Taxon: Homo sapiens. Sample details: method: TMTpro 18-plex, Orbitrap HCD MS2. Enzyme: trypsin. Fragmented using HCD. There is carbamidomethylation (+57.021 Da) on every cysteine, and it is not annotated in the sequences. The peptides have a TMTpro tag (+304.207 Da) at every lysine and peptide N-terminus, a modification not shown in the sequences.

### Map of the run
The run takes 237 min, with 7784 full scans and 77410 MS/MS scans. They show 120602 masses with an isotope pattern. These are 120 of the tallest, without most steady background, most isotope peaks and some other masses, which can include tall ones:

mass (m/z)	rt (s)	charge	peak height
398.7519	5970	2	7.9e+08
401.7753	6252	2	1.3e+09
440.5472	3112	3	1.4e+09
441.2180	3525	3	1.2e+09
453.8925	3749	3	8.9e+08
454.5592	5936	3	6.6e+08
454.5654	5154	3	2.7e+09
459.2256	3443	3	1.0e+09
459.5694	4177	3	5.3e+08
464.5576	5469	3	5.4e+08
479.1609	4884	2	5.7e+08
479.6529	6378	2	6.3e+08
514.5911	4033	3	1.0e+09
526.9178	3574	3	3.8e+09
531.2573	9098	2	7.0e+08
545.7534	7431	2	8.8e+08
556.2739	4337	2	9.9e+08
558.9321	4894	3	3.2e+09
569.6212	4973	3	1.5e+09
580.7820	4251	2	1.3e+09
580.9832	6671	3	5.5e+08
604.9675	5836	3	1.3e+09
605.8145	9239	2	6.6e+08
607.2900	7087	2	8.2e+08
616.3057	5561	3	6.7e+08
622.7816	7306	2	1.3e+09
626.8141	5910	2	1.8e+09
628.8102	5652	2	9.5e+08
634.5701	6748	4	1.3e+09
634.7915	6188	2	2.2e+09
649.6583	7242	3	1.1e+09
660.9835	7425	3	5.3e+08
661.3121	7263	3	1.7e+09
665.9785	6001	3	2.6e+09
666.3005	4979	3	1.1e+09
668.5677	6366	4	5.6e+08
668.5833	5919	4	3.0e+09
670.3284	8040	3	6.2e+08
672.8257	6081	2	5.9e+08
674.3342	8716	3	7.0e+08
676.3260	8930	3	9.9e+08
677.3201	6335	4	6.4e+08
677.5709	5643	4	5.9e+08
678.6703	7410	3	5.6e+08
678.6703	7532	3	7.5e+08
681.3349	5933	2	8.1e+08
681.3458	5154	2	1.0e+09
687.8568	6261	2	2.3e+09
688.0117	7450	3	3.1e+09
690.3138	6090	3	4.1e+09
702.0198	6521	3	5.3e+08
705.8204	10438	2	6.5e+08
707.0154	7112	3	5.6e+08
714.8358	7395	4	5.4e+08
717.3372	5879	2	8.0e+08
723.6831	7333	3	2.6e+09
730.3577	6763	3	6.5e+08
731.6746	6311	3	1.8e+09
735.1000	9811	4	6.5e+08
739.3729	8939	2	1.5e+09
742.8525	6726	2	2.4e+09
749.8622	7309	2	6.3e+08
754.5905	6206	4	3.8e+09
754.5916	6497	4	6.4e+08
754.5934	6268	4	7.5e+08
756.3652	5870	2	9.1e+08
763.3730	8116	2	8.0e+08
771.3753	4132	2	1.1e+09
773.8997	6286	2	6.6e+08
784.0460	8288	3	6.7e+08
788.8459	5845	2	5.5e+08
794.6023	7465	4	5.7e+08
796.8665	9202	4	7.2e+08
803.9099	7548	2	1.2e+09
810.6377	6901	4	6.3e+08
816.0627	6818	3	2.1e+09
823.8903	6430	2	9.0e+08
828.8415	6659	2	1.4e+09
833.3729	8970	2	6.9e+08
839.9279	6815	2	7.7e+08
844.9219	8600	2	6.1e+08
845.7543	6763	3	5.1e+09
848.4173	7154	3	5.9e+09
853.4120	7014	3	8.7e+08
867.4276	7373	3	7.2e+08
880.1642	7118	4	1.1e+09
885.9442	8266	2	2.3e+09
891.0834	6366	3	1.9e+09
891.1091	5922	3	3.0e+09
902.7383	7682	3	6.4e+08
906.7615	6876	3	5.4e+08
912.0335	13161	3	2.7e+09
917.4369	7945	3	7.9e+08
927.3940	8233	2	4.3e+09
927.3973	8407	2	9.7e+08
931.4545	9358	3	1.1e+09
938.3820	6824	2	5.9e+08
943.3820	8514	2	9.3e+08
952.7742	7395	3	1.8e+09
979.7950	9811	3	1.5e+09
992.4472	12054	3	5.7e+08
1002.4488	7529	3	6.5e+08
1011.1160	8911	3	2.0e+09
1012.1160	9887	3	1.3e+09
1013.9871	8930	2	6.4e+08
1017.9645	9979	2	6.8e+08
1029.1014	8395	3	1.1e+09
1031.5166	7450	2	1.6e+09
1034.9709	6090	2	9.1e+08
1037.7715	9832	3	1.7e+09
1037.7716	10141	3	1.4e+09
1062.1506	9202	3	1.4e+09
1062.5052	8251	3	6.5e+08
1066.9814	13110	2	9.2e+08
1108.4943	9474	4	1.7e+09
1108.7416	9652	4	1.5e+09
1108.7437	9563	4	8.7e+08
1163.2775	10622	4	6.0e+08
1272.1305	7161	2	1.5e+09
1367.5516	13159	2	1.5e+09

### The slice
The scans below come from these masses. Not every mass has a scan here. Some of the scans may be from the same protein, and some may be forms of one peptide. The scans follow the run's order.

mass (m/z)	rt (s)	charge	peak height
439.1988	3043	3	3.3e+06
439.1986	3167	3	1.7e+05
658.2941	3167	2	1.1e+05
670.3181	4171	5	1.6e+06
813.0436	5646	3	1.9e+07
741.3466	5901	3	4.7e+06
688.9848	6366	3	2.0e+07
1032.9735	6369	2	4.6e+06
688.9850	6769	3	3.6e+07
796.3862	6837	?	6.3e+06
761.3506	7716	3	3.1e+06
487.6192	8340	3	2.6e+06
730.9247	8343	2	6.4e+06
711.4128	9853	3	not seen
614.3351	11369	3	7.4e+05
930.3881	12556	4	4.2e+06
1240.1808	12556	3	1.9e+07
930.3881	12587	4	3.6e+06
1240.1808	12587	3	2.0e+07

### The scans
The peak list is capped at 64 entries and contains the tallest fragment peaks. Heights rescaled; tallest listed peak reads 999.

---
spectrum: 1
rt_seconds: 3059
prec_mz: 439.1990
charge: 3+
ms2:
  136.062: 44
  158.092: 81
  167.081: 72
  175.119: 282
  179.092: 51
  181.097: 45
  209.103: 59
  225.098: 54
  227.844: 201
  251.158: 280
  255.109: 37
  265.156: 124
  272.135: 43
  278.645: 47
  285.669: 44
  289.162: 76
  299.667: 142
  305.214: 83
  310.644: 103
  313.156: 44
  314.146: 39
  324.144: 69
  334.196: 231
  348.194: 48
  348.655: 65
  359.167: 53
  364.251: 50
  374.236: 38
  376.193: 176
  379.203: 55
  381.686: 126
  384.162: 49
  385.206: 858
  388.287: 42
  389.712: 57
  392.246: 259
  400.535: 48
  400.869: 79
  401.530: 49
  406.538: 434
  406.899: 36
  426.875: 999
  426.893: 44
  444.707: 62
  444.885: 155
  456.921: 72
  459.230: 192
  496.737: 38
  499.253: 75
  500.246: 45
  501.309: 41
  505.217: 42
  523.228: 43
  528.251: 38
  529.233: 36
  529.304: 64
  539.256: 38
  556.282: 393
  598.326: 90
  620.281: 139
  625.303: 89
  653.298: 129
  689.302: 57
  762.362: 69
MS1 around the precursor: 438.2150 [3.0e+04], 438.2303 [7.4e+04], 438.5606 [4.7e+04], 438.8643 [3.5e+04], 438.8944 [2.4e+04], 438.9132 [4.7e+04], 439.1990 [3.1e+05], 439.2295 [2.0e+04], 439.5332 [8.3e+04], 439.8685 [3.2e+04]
Peptide matches:
- SHS[+79.9663]PM[+15.9949]SNR - 0.99
Protein: Transformer-2 protein homolog alpha (TRA2A, Q13595)
Identified fragments: y1-NH3 at 158.092, y1 at 175.119, b2^2+ at 265.156, y2-NH3 at 272.135, y5-CH4SO^2+ at 278.645, y2 at 289.162, b3-H3PO4^2+ at 299.667, intact tag at 305.214, y5^2+ at 310.644, b4-H3PO4^2+ at 348.194, b3^2+ at 348.655, y3-NH3 at 359.167, a1 at 364.251, y3 at 376.193, b1 at 392.246, parent-H3PO4^3+ at 406.538, y4-CH4SO at 459.230, a2 at 501.309, y4-H2O at 505.217, y4 at 523.228, b2 at 529.304, y5-CH4SO at 556.282, b3-H3PO4 at 598.326, y5 at 620.281, y6-H3PO4 at 689.302

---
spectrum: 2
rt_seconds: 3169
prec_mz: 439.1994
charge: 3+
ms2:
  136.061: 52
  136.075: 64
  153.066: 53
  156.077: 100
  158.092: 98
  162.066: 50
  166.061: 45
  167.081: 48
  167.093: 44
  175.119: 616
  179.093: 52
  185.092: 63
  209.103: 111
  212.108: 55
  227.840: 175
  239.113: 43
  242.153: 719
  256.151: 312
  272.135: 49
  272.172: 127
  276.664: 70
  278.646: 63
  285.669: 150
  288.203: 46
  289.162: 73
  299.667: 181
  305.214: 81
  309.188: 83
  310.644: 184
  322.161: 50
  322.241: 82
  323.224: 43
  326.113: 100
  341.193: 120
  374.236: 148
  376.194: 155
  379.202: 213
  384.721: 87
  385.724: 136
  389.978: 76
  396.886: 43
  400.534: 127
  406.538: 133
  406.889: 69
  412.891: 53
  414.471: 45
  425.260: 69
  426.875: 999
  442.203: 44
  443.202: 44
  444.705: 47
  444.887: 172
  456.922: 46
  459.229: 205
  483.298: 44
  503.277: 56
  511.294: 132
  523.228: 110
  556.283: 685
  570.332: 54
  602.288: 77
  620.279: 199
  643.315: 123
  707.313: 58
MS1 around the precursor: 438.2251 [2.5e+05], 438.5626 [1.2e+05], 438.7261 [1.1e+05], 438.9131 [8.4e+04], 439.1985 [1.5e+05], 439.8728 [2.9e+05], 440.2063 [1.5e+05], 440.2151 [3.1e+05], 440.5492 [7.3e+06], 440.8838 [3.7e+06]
The same precursor as scan 1, but 2 min later. A modification may sit on another residue here, which would move the fragments between the two sites. Recurring here: scan 1's y1, y2, y3, y4, y5 and y5^2+.
Peptide matches:
- S[+79.9663]HSPM[+15.9949]SNR - 0.98
Protein: Transformer-2 protein homolog alpha (TRA2A, Q13595)
Identified fragments: y1-NH3 at 158.092, y1 at 175.119, b2-H3PO4^2+ at 256.151, y2-NH3 at 272.135, y5-CH4SO^2+ at 278.646, y2 at 289.162, b3-H3PO4^2+ at 299.667, intact tag at 305.214, y5^2+ at 310.644, y3 at 376.194, parent-H3PO4^3+ at 406.538, y4-CH4SO at 459.229, b2-H3PO4 at 511.294, y4 at 523.228, y5-CH4SO at 556.283, y5 at 620.279, y6-CH4SO at 643.315, y6 at 707.313

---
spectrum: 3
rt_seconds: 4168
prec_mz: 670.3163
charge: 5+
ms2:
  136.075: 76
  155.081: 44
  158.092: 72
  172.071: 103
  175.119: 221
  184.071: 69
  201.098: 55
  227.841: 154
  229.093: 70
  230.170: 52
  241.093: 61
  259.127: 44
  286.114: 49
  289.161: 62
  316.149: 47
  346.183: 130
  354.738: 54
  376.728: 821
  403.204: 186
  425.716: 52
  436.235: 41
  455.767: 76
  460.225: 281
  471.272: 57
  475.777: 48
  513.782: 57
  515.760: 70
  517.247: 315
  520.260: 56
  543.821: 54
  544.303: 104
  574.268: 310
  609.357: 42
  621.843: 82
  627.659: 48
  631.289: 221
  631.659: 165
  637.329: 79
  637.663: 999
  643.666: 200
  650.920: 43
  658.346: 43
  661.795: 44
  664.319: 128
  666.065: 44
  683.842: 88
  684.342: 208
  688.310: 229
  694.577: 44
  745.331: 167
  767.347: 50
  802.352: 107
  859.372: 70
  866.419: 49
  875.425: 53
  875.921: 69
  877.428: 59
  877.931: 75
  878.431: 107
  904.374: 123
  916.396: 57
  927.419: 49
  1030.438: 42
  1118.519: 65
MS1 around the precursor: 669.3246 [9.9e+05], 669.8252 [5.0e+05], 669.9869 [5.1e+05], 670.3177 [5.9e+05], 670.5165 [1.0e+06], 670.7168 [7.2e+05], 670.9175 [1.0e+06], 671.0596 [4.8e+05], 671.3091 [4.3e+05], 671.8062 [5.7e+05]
Peptide matches:
- RAHT[+79.9663]PTPGIYM[+15.9949]GRPTHSGGGGGGGGGGGGGGGGR - 0.95
Protein: Transformer-2 protein homolog alpha (TRA2A, Q13595)
Identified fragments: imm(Y) at 136.075, int(PG) at 155.081, y1-NH3 at 158.092, int(GGG) at 172.071, y1 at 175.119, int(GGGG) at 229.093, y7^2+ at 259.127, y3 at 289.161, y9^2+ at 316.149, y4 at 346.183, b4-H3PO4^2+ at 376.728, y5 at 403.204, b4^2+ at 425.716, y6 at 460.225, b6-H3PO4^2+ at 475.777, b6-H2O^2+ at 515.760, y7 at 517.247, y8 at 574.268, b9-H3PO4^2+ at 609.357, y9 at 631.289, b9^2+ at 658.346, y10 at 688.310, y11 at 745.331, y28^3+ at 767.347, y12 at 802.352, y13 at 859.372, y14 at 916.396, y16 at 1030.438

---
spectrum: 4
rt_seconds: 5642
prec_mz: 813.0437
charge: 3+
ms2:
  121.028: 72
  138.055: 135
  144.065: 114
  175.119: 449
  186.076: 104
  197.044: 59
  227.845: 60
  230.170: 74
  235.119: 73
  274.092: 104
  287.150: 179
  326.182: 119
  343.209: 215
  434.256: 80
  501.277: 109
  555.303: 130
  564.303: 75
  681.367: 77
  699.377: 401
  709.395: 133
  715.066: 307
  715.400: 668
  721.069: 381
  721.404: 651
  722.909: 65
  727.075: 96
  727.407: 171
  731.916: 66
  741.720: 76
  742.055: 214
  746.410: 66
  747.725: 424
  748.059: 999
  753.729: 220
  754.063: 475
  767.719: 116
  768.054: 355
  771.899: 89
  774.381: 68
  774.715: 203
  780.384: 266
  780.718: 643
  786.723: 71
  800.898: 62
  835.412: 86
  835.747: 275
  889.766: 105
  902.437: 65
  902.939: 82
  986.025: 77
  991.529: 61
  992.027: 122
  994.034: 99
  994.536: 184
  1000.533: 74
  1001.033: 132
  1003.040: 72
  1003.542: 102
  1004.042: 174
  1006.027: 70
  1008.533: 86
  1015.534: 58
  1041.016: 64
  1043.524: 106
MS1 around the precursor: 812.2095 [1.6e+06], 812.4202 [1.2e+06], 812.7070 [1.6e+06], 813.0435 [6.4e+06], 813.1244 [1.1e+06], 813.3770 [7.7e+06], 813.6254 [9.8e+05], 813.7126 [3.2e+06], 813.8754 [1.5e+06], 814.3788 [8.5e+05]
Peptide matches:
- ES[+79.9663]RSQS[+79.9663]KS[+79.9663]PTGTPAR - 0.55
- ESRS[+79.9663]QS[+79.9663]KS[+79.9663]PTGTPAR - 0.20
- ES[+79.9663]RS[+79.9663]QSKS[+79.9663]PTGTPAR - 0.05
Same sequence; the site is what is uncertain.
Protein: Transformer-2 protein homolog alpha (TRA2A, Q13595)
Identified fragments, assuming the first: y1 at 175.119, y3-NH3 at 326.182, y3 at 343.209, b1 at 434.256, y5 at 501.277, y7-H2O at 681.367, y7 at 699.377, b4-H3PO4 at 746.410, parent-H3PO4^3+ at 780.384, parent-H3PO4^3+ 13C at 780.718

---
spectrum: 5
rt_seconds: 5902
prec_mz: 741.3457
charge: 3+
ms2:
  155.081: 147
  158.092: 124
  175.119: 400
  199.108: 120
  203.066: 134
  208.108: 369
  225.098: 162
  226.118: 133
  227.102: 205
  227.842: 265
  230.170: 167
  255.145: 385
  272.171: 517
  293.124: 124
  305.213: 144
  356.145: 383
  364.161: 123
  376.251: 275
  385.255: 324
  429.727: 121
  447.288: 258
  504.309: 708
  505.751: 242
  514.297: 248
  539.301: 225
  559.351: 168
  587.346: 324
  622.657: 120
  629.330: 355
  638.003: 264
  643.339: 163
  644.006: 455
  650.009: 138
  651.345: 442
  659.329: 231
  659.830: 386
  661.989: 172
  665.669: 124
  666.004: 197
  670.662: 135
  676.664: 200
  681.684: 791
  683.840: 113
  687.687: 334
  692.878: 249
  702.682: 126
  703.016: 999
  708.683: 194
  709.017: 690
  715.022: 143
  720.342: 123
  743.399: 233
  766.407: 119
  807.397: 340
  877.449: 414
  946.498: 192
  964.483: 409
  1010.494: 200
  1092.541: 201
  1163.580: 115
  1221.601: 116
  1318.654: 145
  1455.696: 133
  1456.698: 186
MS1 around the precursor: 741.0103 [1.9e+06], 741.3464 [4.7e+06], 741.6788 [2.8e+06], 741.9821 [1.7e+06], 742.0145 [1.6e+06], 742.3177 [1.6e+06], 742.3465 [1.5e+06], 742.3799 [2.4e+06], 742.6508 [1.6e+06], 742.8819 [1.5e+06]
Peptide matches:
- AAGM[+15.9949]SS[+79.9663]PGAQSHPEELPR - 0.75
- AAGM[+15.9949]S[+79.9663]SPGAQSHPEELPR - 0.25
Same sequence; the site is what is uncertain.
Protein: Unconventional myosin-IXb (MYO9B, Q13459)
Identified fragments, assuming the first: y1-NH3 at 158.092, y1 at 175.119, int(PGA) at 226.118, y2-NH3 at 255.145, y2 at 272.171, intact tag at 305.213, int(PEE) at 356.145, int(HPE) at 364.161, b1 at 376.251, y3 at 385.255, b2 at 447.288, b3 at 504.309, y4 at 514.297, b4-CH4SO at 587.346, y5 at 643.339, b4 at 651.345, y12^2+ at 659.329, parent-H3PO4^3+ at 708.683, b6-H3PO4 at 807.397, y7 at 877.449, y8 at 964.483, y9 at 1092.541, y10 at 1163.580

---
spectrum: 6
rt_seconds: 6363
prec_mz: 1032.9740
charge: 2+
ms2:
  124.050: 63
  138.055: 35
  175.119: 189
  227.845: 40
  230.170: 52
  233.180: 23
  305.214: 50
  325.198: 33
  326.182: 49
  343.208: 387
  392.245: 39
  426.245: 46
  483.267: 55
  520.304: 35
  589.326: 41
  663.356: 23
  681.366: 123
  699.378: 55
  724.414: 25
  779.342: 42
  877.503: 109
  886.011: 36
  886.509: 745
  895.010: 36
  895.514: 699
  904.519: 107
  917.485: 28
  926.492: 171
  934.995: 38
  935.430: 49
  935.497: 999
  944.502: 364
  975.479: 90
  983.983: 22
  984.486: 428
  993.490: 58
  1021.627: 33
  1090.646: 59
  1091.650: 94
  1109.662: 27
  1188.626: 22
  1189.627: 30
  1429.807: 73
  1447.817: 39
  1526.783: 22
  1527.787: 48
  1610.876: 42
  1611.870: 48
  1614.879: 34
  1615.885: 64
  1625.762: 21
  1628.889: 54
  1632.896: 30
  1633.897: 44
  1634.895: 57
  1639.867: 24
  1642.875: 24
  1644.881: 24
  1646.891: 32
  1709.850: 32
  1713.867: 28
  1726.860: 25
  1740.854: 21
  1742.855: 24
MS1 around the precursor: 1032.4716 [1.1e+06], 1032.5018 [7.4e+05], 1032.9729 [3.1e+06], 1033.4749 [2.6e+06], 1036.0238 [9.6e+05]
Peptide matches:
- SQS[+79.9663]KS[+79.9663]PTGT[+79.9663]PAR - 0.99
Protein: Transformer-2 protein homolog alpha (TRA2A, Q13595)
Identified fragments: y1 at 175.119, intact tag at 305.214, y3-H2O at 325.198, y3-NH3 at 326.182, y3 at 343.208, b1 at 392.245, y4-H3PO4 at 426.245, y5-H3PO4 at 483.267, b2 at 520.304, b3-H3PO4 at 589.326, y7-H3PO4 at 681.366, y7 at 779.342, parent-H3PO4^2+ at 983.983, b4-H3PO4 at 1021.627, b5-H3PO4 at 1188.626, b5-H3PO4 13C at 1189.627

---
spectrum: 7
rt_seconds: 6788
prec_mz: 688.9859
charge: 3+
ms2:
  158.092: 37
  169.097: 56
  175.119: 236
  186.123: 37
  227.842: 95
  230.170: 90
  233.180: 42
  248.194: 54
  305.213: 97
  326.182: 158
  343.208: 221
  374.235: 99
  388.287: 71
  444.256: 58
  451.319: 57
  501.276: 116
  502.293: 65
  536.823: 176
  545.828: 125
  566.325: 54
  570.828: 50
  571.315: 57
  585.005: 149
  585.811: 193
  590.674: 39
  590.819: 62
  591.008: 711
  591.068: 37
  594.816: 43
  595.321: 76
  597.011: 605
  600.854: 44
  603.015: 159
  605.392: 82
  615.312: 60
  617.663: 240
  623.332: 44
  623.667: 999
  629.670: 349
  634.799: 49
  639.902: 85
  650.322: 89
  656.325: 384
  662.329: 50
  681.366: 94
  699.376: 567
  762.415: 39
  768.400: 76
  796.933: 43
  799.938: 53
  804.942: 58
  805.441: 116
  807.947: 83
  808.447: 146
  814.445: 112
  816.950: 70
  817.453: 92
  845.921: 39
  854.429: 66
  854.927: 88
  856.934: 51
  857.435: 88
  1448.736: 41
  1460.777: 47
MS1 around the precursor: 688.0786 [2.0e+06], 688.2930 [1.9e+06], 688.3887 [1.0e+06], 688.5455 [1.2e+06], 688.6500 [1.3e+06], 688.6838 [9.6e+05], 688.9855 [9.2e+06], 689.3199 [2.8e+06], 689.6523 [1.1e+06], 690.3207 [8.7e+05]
Peptide matches:
- S[+79.9663]QS[+79.9663]KS[+79.9663]PTGTPAR - 0.98
Protein: Transformer-2 protein homolog alpha (TRA2A, Q13595)
Identified fragments: y1-NH3 at 158.092, y1 at 175.119, intact tag at 305.213, y3-NH3 at 326.182, y3 at 343.208, y4 at 444.256, y5 at 501.276, b2-H3PO4 at 502.293, y9-H3PO4^2+ at 600.854, b5-H3PO4^2+ at 634.799, parent-H3PO4^3+ at 656.325, y7-H2O at 681.366, y7 at 699.376, y8-H3PO4 at 768.400

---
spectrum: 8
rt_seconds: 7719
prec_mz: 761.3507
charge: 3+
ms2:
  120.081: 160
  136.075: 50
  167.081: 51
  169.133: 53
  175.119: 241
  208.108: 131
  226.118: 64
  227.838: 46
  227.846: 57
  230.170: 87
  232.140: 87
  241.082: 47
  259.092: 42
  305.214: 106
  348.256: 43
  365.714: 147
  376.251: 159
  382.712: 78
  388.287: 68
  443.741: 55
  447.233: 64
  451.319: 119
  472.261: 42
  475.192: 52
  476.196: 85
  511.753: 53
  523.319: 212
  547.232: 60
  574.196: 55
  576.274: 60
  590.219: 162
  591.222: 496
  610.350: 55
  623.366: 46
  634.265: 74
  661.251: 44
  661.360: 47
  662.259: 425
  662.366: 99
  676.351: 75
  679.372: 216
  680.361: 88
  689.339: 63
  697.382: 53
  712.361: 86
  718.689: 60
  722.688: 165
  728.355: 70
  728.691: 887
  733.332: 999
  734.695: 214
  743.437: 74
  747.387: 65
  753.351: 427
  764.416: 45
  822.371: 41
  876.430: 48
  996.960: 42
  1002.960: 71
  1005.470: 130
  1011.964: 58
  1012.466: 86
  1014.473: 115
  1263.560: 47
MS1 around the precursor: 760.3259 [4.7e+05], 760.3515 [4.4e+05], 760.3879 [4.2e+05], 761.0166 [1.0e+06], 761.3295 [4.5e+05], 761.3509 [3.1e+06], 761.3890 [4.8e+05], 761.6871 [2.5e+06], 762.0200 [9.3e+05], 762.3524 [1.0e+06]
Peptide matches:
- AFSS[+79.9663]PQEEEEAGFTGRR - 0.99
Protein: Elongin-A (ELOA, Q14241)
Identified fragments: imm(F) at 120.081, y1 at 175.119, intact tag at 305.214, a1 at 348.256, b1 at 376.251, y7^2+ at 382.712, y8^2+ at 447.233, y4-NH3 at 472.261, y9^2+ at 511.753, b2 at 523.319, y10^2+ at 576.274, b3 at 610.350, y6-NH3 at 676.351, b4-H3PO4 at 679.372, parent-H3PO4^3+ at 728.691, y7-NH3 at 747.387, y13^2+ at 753.351, y7 at 764.416, y8-NH3 at 876.430, y9-NH3 at 1005.470, y11-NH3 at 1263.560

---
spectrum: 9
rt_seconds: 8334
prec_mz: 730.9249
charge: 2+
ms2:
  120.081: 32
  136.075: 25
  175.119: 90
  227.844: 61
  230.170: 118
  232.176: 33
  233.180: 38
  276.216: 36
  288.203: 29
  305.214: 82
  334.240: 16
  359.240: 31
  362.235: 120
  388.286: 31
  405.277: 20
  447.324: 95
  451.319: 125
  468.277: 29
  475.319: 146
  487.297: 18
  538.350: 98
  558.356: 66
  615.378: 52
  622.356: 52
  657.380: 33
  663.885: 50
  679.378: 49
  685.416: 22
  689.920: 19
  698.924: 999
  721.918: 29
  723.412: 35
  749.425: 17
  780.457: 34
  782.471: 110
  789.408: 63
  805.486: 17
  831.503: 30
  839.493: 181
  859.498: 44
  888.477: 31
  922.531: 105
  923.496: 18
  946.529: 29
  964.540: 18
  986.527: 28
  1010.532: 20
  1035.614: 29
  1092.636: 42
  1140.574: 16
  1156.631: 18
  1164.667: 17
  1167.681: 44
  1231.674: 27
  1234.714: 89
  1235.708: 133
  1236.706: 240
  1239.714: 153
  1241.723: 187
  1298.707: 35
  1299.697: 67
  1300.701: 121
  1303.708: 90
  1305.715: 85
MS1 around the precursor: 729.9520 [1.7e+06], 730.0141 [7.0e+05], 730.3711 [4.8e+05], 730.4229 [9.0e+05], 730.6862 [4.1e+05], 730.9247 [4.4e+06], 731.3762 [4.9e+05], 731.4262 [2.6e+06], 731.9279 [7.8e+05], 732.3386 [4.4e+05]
Peptide matches:
- GLM[+15.9949]GPFSK - 0.99
Protein: Alpha-aminoadipic semialdehyde synthase, mitochondrial (AASS, Q9UDR5)
Identified fragments: imm(F) at 120.081, intact tag at 305.214, a1 at 334.240, b1 at 362.235, a2 at 447.324, y1 at 451.319, b2 at 475.319, y2 at 538.350, b3-CH4SO at 558.356, b4-CH4SO at 615.378, b3 at 622.356, b4 at 679.378, y3 at 685.416, parent-CH4SO^2+ at 698.924, parent-H2O^2+ at 721.918, y4 at 782.471, y5 at 839.493, b6-CH4SO at 859.498, y6-CH4SO at 922.531, b6 at 923.496, b7-CH4SO at 946.529, y6 at 986.527, b7 at 1010.532, y7-CH4SO at 1035.614

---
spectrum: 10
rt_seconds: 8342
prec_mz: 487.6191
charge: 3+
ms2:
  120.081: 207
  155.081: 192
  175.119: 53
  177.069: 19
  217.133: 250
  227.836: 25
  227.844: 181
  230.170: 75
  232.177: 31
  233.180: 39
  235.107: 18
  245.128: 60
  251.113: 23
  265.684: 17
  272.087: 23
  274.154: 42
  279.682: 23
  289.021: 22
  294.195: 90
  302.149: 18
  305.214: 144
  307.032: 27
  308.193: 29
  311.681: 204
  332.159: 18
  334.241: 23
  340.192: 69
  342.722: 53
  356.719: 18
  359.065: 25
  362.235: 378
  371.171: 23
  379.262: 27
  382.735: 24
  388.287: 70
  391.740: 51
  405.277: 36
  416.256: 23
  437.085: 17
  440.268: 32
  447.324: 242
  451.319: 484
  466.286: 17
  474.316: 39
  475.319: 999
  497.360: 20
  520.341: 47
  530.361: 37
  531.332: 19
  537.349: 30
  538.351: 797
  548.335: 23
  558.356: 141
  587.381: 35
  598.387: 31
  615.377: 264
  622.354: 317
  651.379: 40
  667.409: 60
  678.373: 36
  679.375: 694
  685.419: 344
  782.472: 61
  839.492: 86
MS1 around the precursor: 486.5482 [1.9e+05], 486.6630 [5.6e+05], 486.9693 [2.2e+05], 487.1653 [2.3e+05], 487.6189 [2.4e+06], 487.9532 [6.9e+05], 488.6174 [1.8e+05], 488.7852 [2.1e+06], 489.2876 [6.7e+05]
Same neutral mass as scan 9, in a different charge state and at about the same time. Shared peaks include scan 9's b2, b3, b4, y1, y2, y3, y4 and y5.
Peptide matches:
- GLM[+15.9949]GPFSK - 0.99
Protein: Alpha-aminoadipic semialdehyde synthase, mitochondrial (AASS, Q9UDR5)
Identified fragments: imm(F) at 120.081, int(GP) at 155.081, int(PF-CO) at 217.133, int(FS) at 235.107, int(PF) at 245.128, int(GPF) at 302.149, intact tag at 305.214, int(PFS) at 332.159, a1 at 334.241, b1 at 362.235, y4-H2O^2+ at 382.735, y4^2+ at 391.740, a2 at 447.324, y1 at 451.319, parent-CH4SO^3+ at 466.286, b2 at 475.319, y2-H2O at 520.341, y2 at 538.351, b3-CH4SO at 558.356, b4-CH4SO at 615.377, b3 at 622.354, a4 at 651.379, y3-H2O at 667.409, b4 at 679.375, y3 at 685.419, y4 at 782.472, y5 at 839.492

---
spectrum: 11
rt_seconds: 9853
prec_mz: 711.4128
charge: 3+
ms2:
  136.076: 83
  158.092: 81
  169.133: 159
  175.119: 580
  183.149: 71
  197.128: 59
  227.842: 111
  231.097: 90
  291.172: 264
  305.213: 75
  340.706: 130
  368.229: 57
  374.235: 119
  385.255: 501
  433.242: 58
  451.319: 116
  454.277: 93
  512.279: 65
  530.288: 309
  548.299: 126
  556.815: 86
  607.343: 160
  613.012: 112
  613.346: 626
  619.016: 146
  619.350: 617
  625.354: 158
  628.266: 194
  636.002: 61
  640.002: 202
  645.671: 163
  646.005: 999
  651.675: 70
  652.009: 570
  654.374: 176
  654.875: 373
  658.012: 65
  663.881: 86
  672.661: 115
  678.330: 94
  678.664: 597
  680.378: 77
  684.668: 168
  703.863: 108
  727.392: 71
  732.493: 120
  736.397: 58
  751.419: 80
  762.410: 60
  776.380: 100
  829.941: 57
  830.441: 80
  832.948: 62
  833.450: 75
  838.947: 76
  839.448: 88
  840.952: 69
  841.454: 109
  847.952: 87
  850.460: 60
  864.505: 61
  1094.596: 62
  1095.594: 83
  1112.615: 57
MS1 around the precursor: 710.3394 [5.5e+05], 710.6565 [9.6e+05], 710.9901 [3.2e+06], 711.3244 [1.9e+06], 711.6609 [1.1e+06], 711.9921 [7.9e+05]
Peptide matches:
- VNM[+15.9949]VTASYITPALK - 0.55
Protein: Alpha-aminoadipic semialdehyde synthase, mitochondrial (AASS, Q9UDR5), if the peptide is right
Identified fragments: imm(Y) at 136.076, intact tag at 305.213, y1 at 451.319, y4 at 732.493

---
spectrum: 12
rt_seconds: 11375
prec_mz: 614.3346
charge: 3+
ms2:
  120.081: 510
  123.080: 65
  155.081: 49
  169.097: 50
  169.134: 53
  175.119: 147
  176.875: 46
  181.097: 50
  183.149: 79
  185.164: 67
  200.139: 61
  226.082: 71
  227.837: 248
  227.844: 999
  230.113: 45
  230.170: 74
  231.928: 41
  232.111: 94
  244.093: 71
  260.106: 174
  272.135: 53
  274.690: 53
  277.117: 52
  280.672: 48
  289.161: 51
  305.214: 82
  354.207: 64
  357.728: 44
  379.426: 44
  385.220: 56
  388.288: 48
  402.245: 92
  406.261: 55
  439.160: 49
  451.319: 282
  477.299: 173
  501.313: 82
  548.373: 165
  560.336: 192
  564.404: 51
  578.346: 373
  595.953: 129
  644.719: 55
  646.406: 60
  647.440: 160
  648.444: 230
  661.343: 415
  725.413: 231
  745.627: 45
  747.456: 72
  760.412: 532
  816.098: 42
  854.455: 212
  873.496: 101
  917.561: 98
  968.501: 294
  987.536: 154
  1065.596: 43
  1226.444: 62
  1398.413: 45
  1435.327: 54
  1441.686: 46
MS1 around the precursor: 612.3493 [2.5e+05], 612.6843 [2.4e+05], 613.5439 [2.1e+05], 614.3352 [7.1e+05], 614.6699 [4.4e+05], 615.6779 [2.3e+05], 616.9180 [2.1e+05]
Peptide matches:
- TATFENIVCVLNR - 0.99
Protein: TNF receptor-associated factor 2 (TRAF2, Q12933)
Identified fragments: imm(F) at 120.081, y1 at 175.119, int(EN-H2O) at 226.082, int(VC-CO) at 232.111, int(EN) at 244.093, int(VC) at 260.106, y2-NH3 at 272.135, int(FE) at 277.117, y2 at 289.161, intact tag at 305.214, y3-NH3 at 385.220, y3 at 402.245, b1 at 406.261, b2 at 477.299, y4 at 501.313, b3-H2O at 560.336, b3 at 578.346, y5 at 661.343, b4 at 725.413, y6 at 760.412, b5 at 854.455, y7 at 873.496, b6 at 968.501, y8 at 987.536

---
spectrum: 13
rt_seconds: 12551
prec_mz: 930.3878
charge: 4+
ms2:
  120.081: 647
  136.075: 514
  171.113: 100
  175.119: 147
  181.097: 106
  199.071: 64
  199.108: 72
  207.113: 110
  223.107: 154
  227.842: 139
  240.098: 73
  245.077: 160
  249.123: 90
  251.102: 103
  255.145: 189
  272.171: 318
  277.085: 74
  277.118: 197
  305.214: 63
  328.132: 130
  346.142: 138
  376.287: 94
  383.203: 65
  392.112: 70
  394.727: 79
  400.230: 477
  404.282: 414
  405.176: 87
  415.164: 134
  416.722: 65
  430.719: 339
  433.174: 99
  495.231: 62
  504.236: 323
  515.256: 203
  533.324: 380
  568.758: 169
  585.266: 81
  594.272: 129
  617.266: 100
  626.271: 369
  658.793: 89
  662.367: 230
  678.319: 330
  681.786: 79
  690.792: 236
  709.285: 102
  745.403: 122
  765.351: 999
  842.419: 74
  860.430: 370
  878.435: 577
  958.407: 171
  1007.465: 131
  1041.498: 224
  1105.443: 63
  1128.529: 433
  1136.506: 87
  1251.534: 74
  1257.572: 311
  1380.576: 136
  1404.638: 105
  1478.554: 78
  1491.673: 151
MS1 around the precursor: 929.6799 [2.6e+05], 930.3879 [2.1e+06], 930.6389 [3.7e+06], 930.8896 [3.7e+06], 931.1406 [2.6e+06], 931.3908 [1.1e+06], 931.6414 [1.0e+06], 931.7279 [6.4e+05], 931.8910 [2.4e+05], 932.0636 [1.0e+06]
Peptide matches:
- VEET[+79.9663]DM[+15.9949]EDEFEQPTM[+15.9949]SFESYLSYDQPR - 0.99
Protein: Elongin-A (ELOA, Q14241)
Identified fragments: imm(F) at 120.081, imm(Y) at 136.075, int(PT-CO) at 171.113, y1 at 175.119, int(PT-H2O) at 181.097, int(PT) at 199.108, int(SY-CO) at 223.107, int(ED) at 245.077, y4-H2O^2+ at 249.123, int(SY) at 251.102, y2-NH3 at 255.145, y2 at 272.171, int(M[+15.9949]E) at 277.085, int(EF) at 277.118, intact tag at 305.214, int(PTM[+15.9949]-H2O) at 328.132, int(PTM[+15.9949]) at 346.142, a1 at 376.287, y3-NH3 at 383.203, int(DM[+15.9949]E) at 392.112, y3 at 400.230, b1 at 404.282, int(FEQ) at 405.176, y7-H2O^2+ at 430.719, int(PTM[+15.9949]S) at 433.174, y4 at 515.256, b2 at 533.324, b3 at 662.367, y5 at 678.319, int(PTM[+15.9949]SFE) at 709.285, b4-H3PO4 at 745.403, y6 at 765.351, b5-H3PO4 at 860.430, y7 at 878.435, b5 at 958.407, b6-H3PO4 at 1007.465, y8 at 1041.498, b6 at 1105.443, y9 at 1128.529, b7-H3PO4 at 1136.506, b8-H3PO4 at 1251.534, y10 at 1257.572, b9-H3PO4 at 1380.576, y11 at 1404.638, b9 at 1478.554, y12 at 1491.673

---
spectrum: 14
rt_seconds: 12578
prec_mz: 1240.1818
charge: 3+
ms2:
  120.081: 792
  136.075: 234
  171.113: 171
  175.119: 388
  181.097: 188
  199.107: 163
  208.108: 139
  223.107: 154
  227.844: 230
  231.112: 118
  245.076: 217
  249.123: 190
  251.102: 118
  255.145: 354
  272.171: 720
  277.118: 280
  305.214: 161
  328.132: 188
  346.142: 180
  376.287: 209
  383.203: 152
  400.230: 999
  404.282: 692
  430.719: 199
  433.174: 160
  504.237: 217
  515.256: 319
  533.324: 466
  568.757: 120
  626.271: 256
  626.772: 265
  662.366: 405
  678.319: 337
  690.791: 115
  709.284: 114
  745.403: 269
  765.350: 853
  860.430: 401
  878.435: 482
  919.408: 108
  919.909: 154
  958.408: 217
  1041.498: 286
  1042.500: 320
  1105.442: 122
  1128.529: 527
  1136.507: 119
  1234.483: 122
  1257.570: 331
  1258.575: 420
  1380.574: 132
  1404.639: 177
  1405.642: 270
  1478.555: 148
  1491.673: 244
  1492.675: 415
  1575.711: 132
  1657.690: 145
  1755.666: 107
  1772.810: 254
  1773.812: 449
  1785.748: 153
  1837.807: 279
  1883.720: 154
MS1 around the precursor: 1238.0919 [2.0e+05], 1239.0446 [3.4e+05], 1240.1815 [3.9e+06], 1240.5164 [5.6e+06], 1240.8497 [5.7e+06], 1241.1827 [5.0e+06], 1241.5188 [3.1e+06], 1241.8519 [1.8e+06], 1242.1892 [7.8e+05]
Same neutral mass as scan 13, in a different charge state and at about the same time. Recurring here: scan 13's y5, y6, y7, y8, y9, y10, y11 and y12.
Peptide matches:
- VEET[+79.9663]DM[+15.9949]EDEFEQPTM[+15.9949]SFESYLSYDQPR - 0.99
Protein: Elongin-A (ELOA, Q14241)
Identified fragments: imm(F) at 120.081, imm(Y) at 136.075, int(PT-CO) at 171.113, y1 at 175.119, int(PT-H2O) at 181.097, int(PT) at 199.107, int(SY-CO) at 223.107, int(ED) at 245.076, int(EF-CO) at 249.123, int(SY) at 251.102, y2-NH3 at 255.145, y2 at 272.171, int(EF) at 277.118, intact tag at 305.214, int(PTM[+15.9949]-H2O) at 328.132, int(PTM[+15.9949]) at 346.142, a1 at 376.287, y3-NH3 at 383.203, y3 at 400.230, b1 at 404.282, y7-H2O^2+ at 430.719, int(PTM[+15.9949]S) at 433.174, y4 at 515.256, b2 at 533.324, b3 at 662.366, y5 at 678.319, int(PTM[+15.9949]SFE) at 709.284, b4-H3PO4 at 745.403, y6 at 765.350, b5-H3PO4 at 860.430, y7 at 878.435, b5 at 958.408, y8 at 1041.498, y8 13C at 1042.500, b6 at 1105.442, y9 at 1128.529, b7-H3PO4 at 1136.507, b7 at 1234.483, y10 at 1257.570, y10 13C at 1258.575, b9-H3PO4 at 1380.574, y11 at 1404.639, y11 13C at 1405.642, b9 at 1478.555, y12 at 1491.673, y12 13C at 1492.675, y15-CH4SO at 1772.810, y15-CH4SO 13C at 1773.812

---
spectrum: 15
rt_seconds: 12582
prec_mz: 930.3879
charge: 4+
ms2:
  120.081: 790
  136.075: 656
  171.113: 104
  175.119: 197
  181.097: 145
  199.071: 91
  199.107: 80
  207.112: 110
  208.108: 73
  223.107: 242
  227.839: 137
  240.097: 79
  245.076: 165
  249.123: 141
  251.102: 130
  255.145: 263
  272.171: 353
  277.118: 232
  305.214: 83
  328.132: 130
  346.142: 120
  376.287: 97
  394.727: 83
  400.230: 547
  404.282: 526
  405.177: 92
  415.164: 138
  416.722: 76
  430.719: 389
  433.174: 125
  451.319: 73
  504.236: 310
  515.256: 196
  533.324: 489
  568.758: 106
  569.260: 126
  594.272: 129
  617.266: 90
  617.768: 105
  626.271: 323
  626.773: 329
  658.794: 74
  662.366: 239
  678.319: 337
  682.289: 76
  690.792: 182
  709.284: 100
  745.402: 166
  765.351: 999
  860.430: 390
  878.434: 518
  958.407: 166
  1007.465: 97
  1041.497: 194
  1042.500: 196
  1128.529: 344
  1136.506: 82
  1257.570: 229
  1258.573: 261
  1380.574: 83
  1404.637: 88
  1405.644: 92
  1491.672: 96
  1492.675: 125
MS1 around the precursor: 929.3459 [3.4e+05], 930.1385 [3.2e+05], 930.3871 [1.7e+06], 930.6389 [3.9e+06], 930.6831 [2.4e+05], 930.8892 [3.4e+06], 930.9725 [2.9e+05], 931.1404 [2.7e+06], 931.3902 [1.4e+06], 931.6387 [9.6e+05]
Same precursor as scan 13. The peaks in common include scan 13's y5, y6, y7, y8, y9, y10, y11 and y12.
Peptide matches:
- VEET[+79.9663]DM[+15.9949]EDEFEQPTM[+15.9949]SFESYLSYDQPR - 0.99
Protein: Elongin-A (ELOA, Q14241)
Identified fragments: imm(F) at 120.081, imm(Y) at 136.075, int(PT-CO) at 171.113, y1 at 175.119, int(PT-H2O) at 181.097, int(PT) at 199.107, int(SY-CO) at 223.107, int(ED) at 245.076, y4-H2O^2+ at 249.123, int(SY) at 251.102, y2-NH3 at 255.145, y2 at 272.171, int(EF) at 277.118, intact tag at 305.214, int(PTM[+15.9949]-H2O) at 328.132, int(PTM[+15.9949]) at 346.142, a1 at 376.287, y3 at 400.230, b1 at 404.282, int(FEQ) at 405.177, y7-H2O^2+ at 430.719, int(PTM[+15.9949]S) at 433.174, y4 at 515.256, b2 at 533.324, b3 at 662.366, y5 at 678.319, int(PTM[+15.9949]SFE) at 709.284, b4-H3PO4 at 745.402, y6 at 765.351, b5-H3PO4 at 860.430, y7 at 878.434, b5 at 958.407, b6-H3PO4 at 1007.465, y8 at 1041.497, y8 13C at 1042.500, y9 at 1128.529, b7-H3PO4 at 1136.506, y10 at 1257.570, y10 13C at 1258.573, b9-H3PO4 at 1380.574, y11 at 1404.637, y11 13C at 1405.644, y12 at 1491.672, y12 13C at 1492.675

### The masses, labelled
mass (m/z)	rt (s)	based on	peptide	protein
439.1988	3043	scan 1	SHS[+79.9663]PM[+15.9949]SNR	TRA2A
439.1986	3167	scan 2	S[+79.9663]HSPM[+15.9949]SNR	TRA2A
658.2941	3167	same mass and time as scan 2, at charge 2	S[+79.9663]HSPM[+15.9949]SNR	TRA2A
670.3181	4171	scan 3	RAHT[+79.9663]PTPGIYM[+15.9949]GRPTHSGGGGGGGGGGGGGGGGR	TRA2A
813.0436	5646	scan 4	ES[+79.9663]RSQS[+79.9663]KS[+79.9663]PTGTPAR (site uncertain)	TRA2A
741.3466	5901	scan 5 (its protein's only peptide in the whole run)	AAGM[+15.9949]SS[+79.9663]PGAQSHPEELPR (site uncertain)	MYO9B (rests on one peptide)
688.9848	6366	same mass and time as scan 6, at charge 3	SQS[+79.9663]KS[+79.9663]PTGT[+79.9663]PAR	TRA2A
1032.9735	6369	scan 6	SQS[+79.9663]KS[+79.9663]PTGT[+79.9663]PAR	TRA2A
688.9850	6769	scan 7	S[+79.9663]QS[+79.9663]KS[+79.9663]PTGTPAR	TRA2A
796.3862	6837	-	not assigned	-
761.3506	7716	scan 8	AFSS[+79.9663]PQEEEEAGFTGRR	ELOA
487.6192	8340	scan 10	GLM[+15.9949]GPFSK	AASS
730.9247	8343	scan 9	GLM[+15.9949]GPFSK	AASS
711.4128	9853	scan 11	VNM[+15.9949]VTASYITPALK (uncertain)	AASS, if the peptide is right
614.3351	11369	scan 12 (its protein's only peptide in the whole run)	TATFENIVCVLNR	TRAF2 (rests on one peptide)
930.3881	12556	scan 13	VEET[+79.9663]DM[+15.9949]EDEFEQPTM[+15.9949]SFESYLSYDQPR	ELOA
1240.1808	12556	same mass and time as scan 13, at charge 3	VEET[+79.9663]DM[+15.9949]EDEFEQPTM[+15.9949]SFESYLSYDQPR	ELOA
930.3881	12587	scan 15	VEET[+79.9663]DM[+15.9949]EDEFEQPTM[+15.9949]SFESYLSYDQPR	ELOA
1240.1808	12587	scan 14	VEET[+79.9663]DM[+15.9949]EDEFEQPTM[+15.9949]SFESYLSYDQPR	ELOA

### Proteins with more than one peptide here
- Scans 1, 2, 3, 4, 6 and 7: 4 peptides of Transformer-2 protein homolog alpha (TRA2A, Q13595). These scans cover residues 13-27, 98-105 and 199-232 of its 282 residues.
- Scans 8, 13, 14 and 15: 2 peptides of Elongin-A (ELOA, Q14241). These scans cover residues 391-417 and 513-529 of its 772 residues.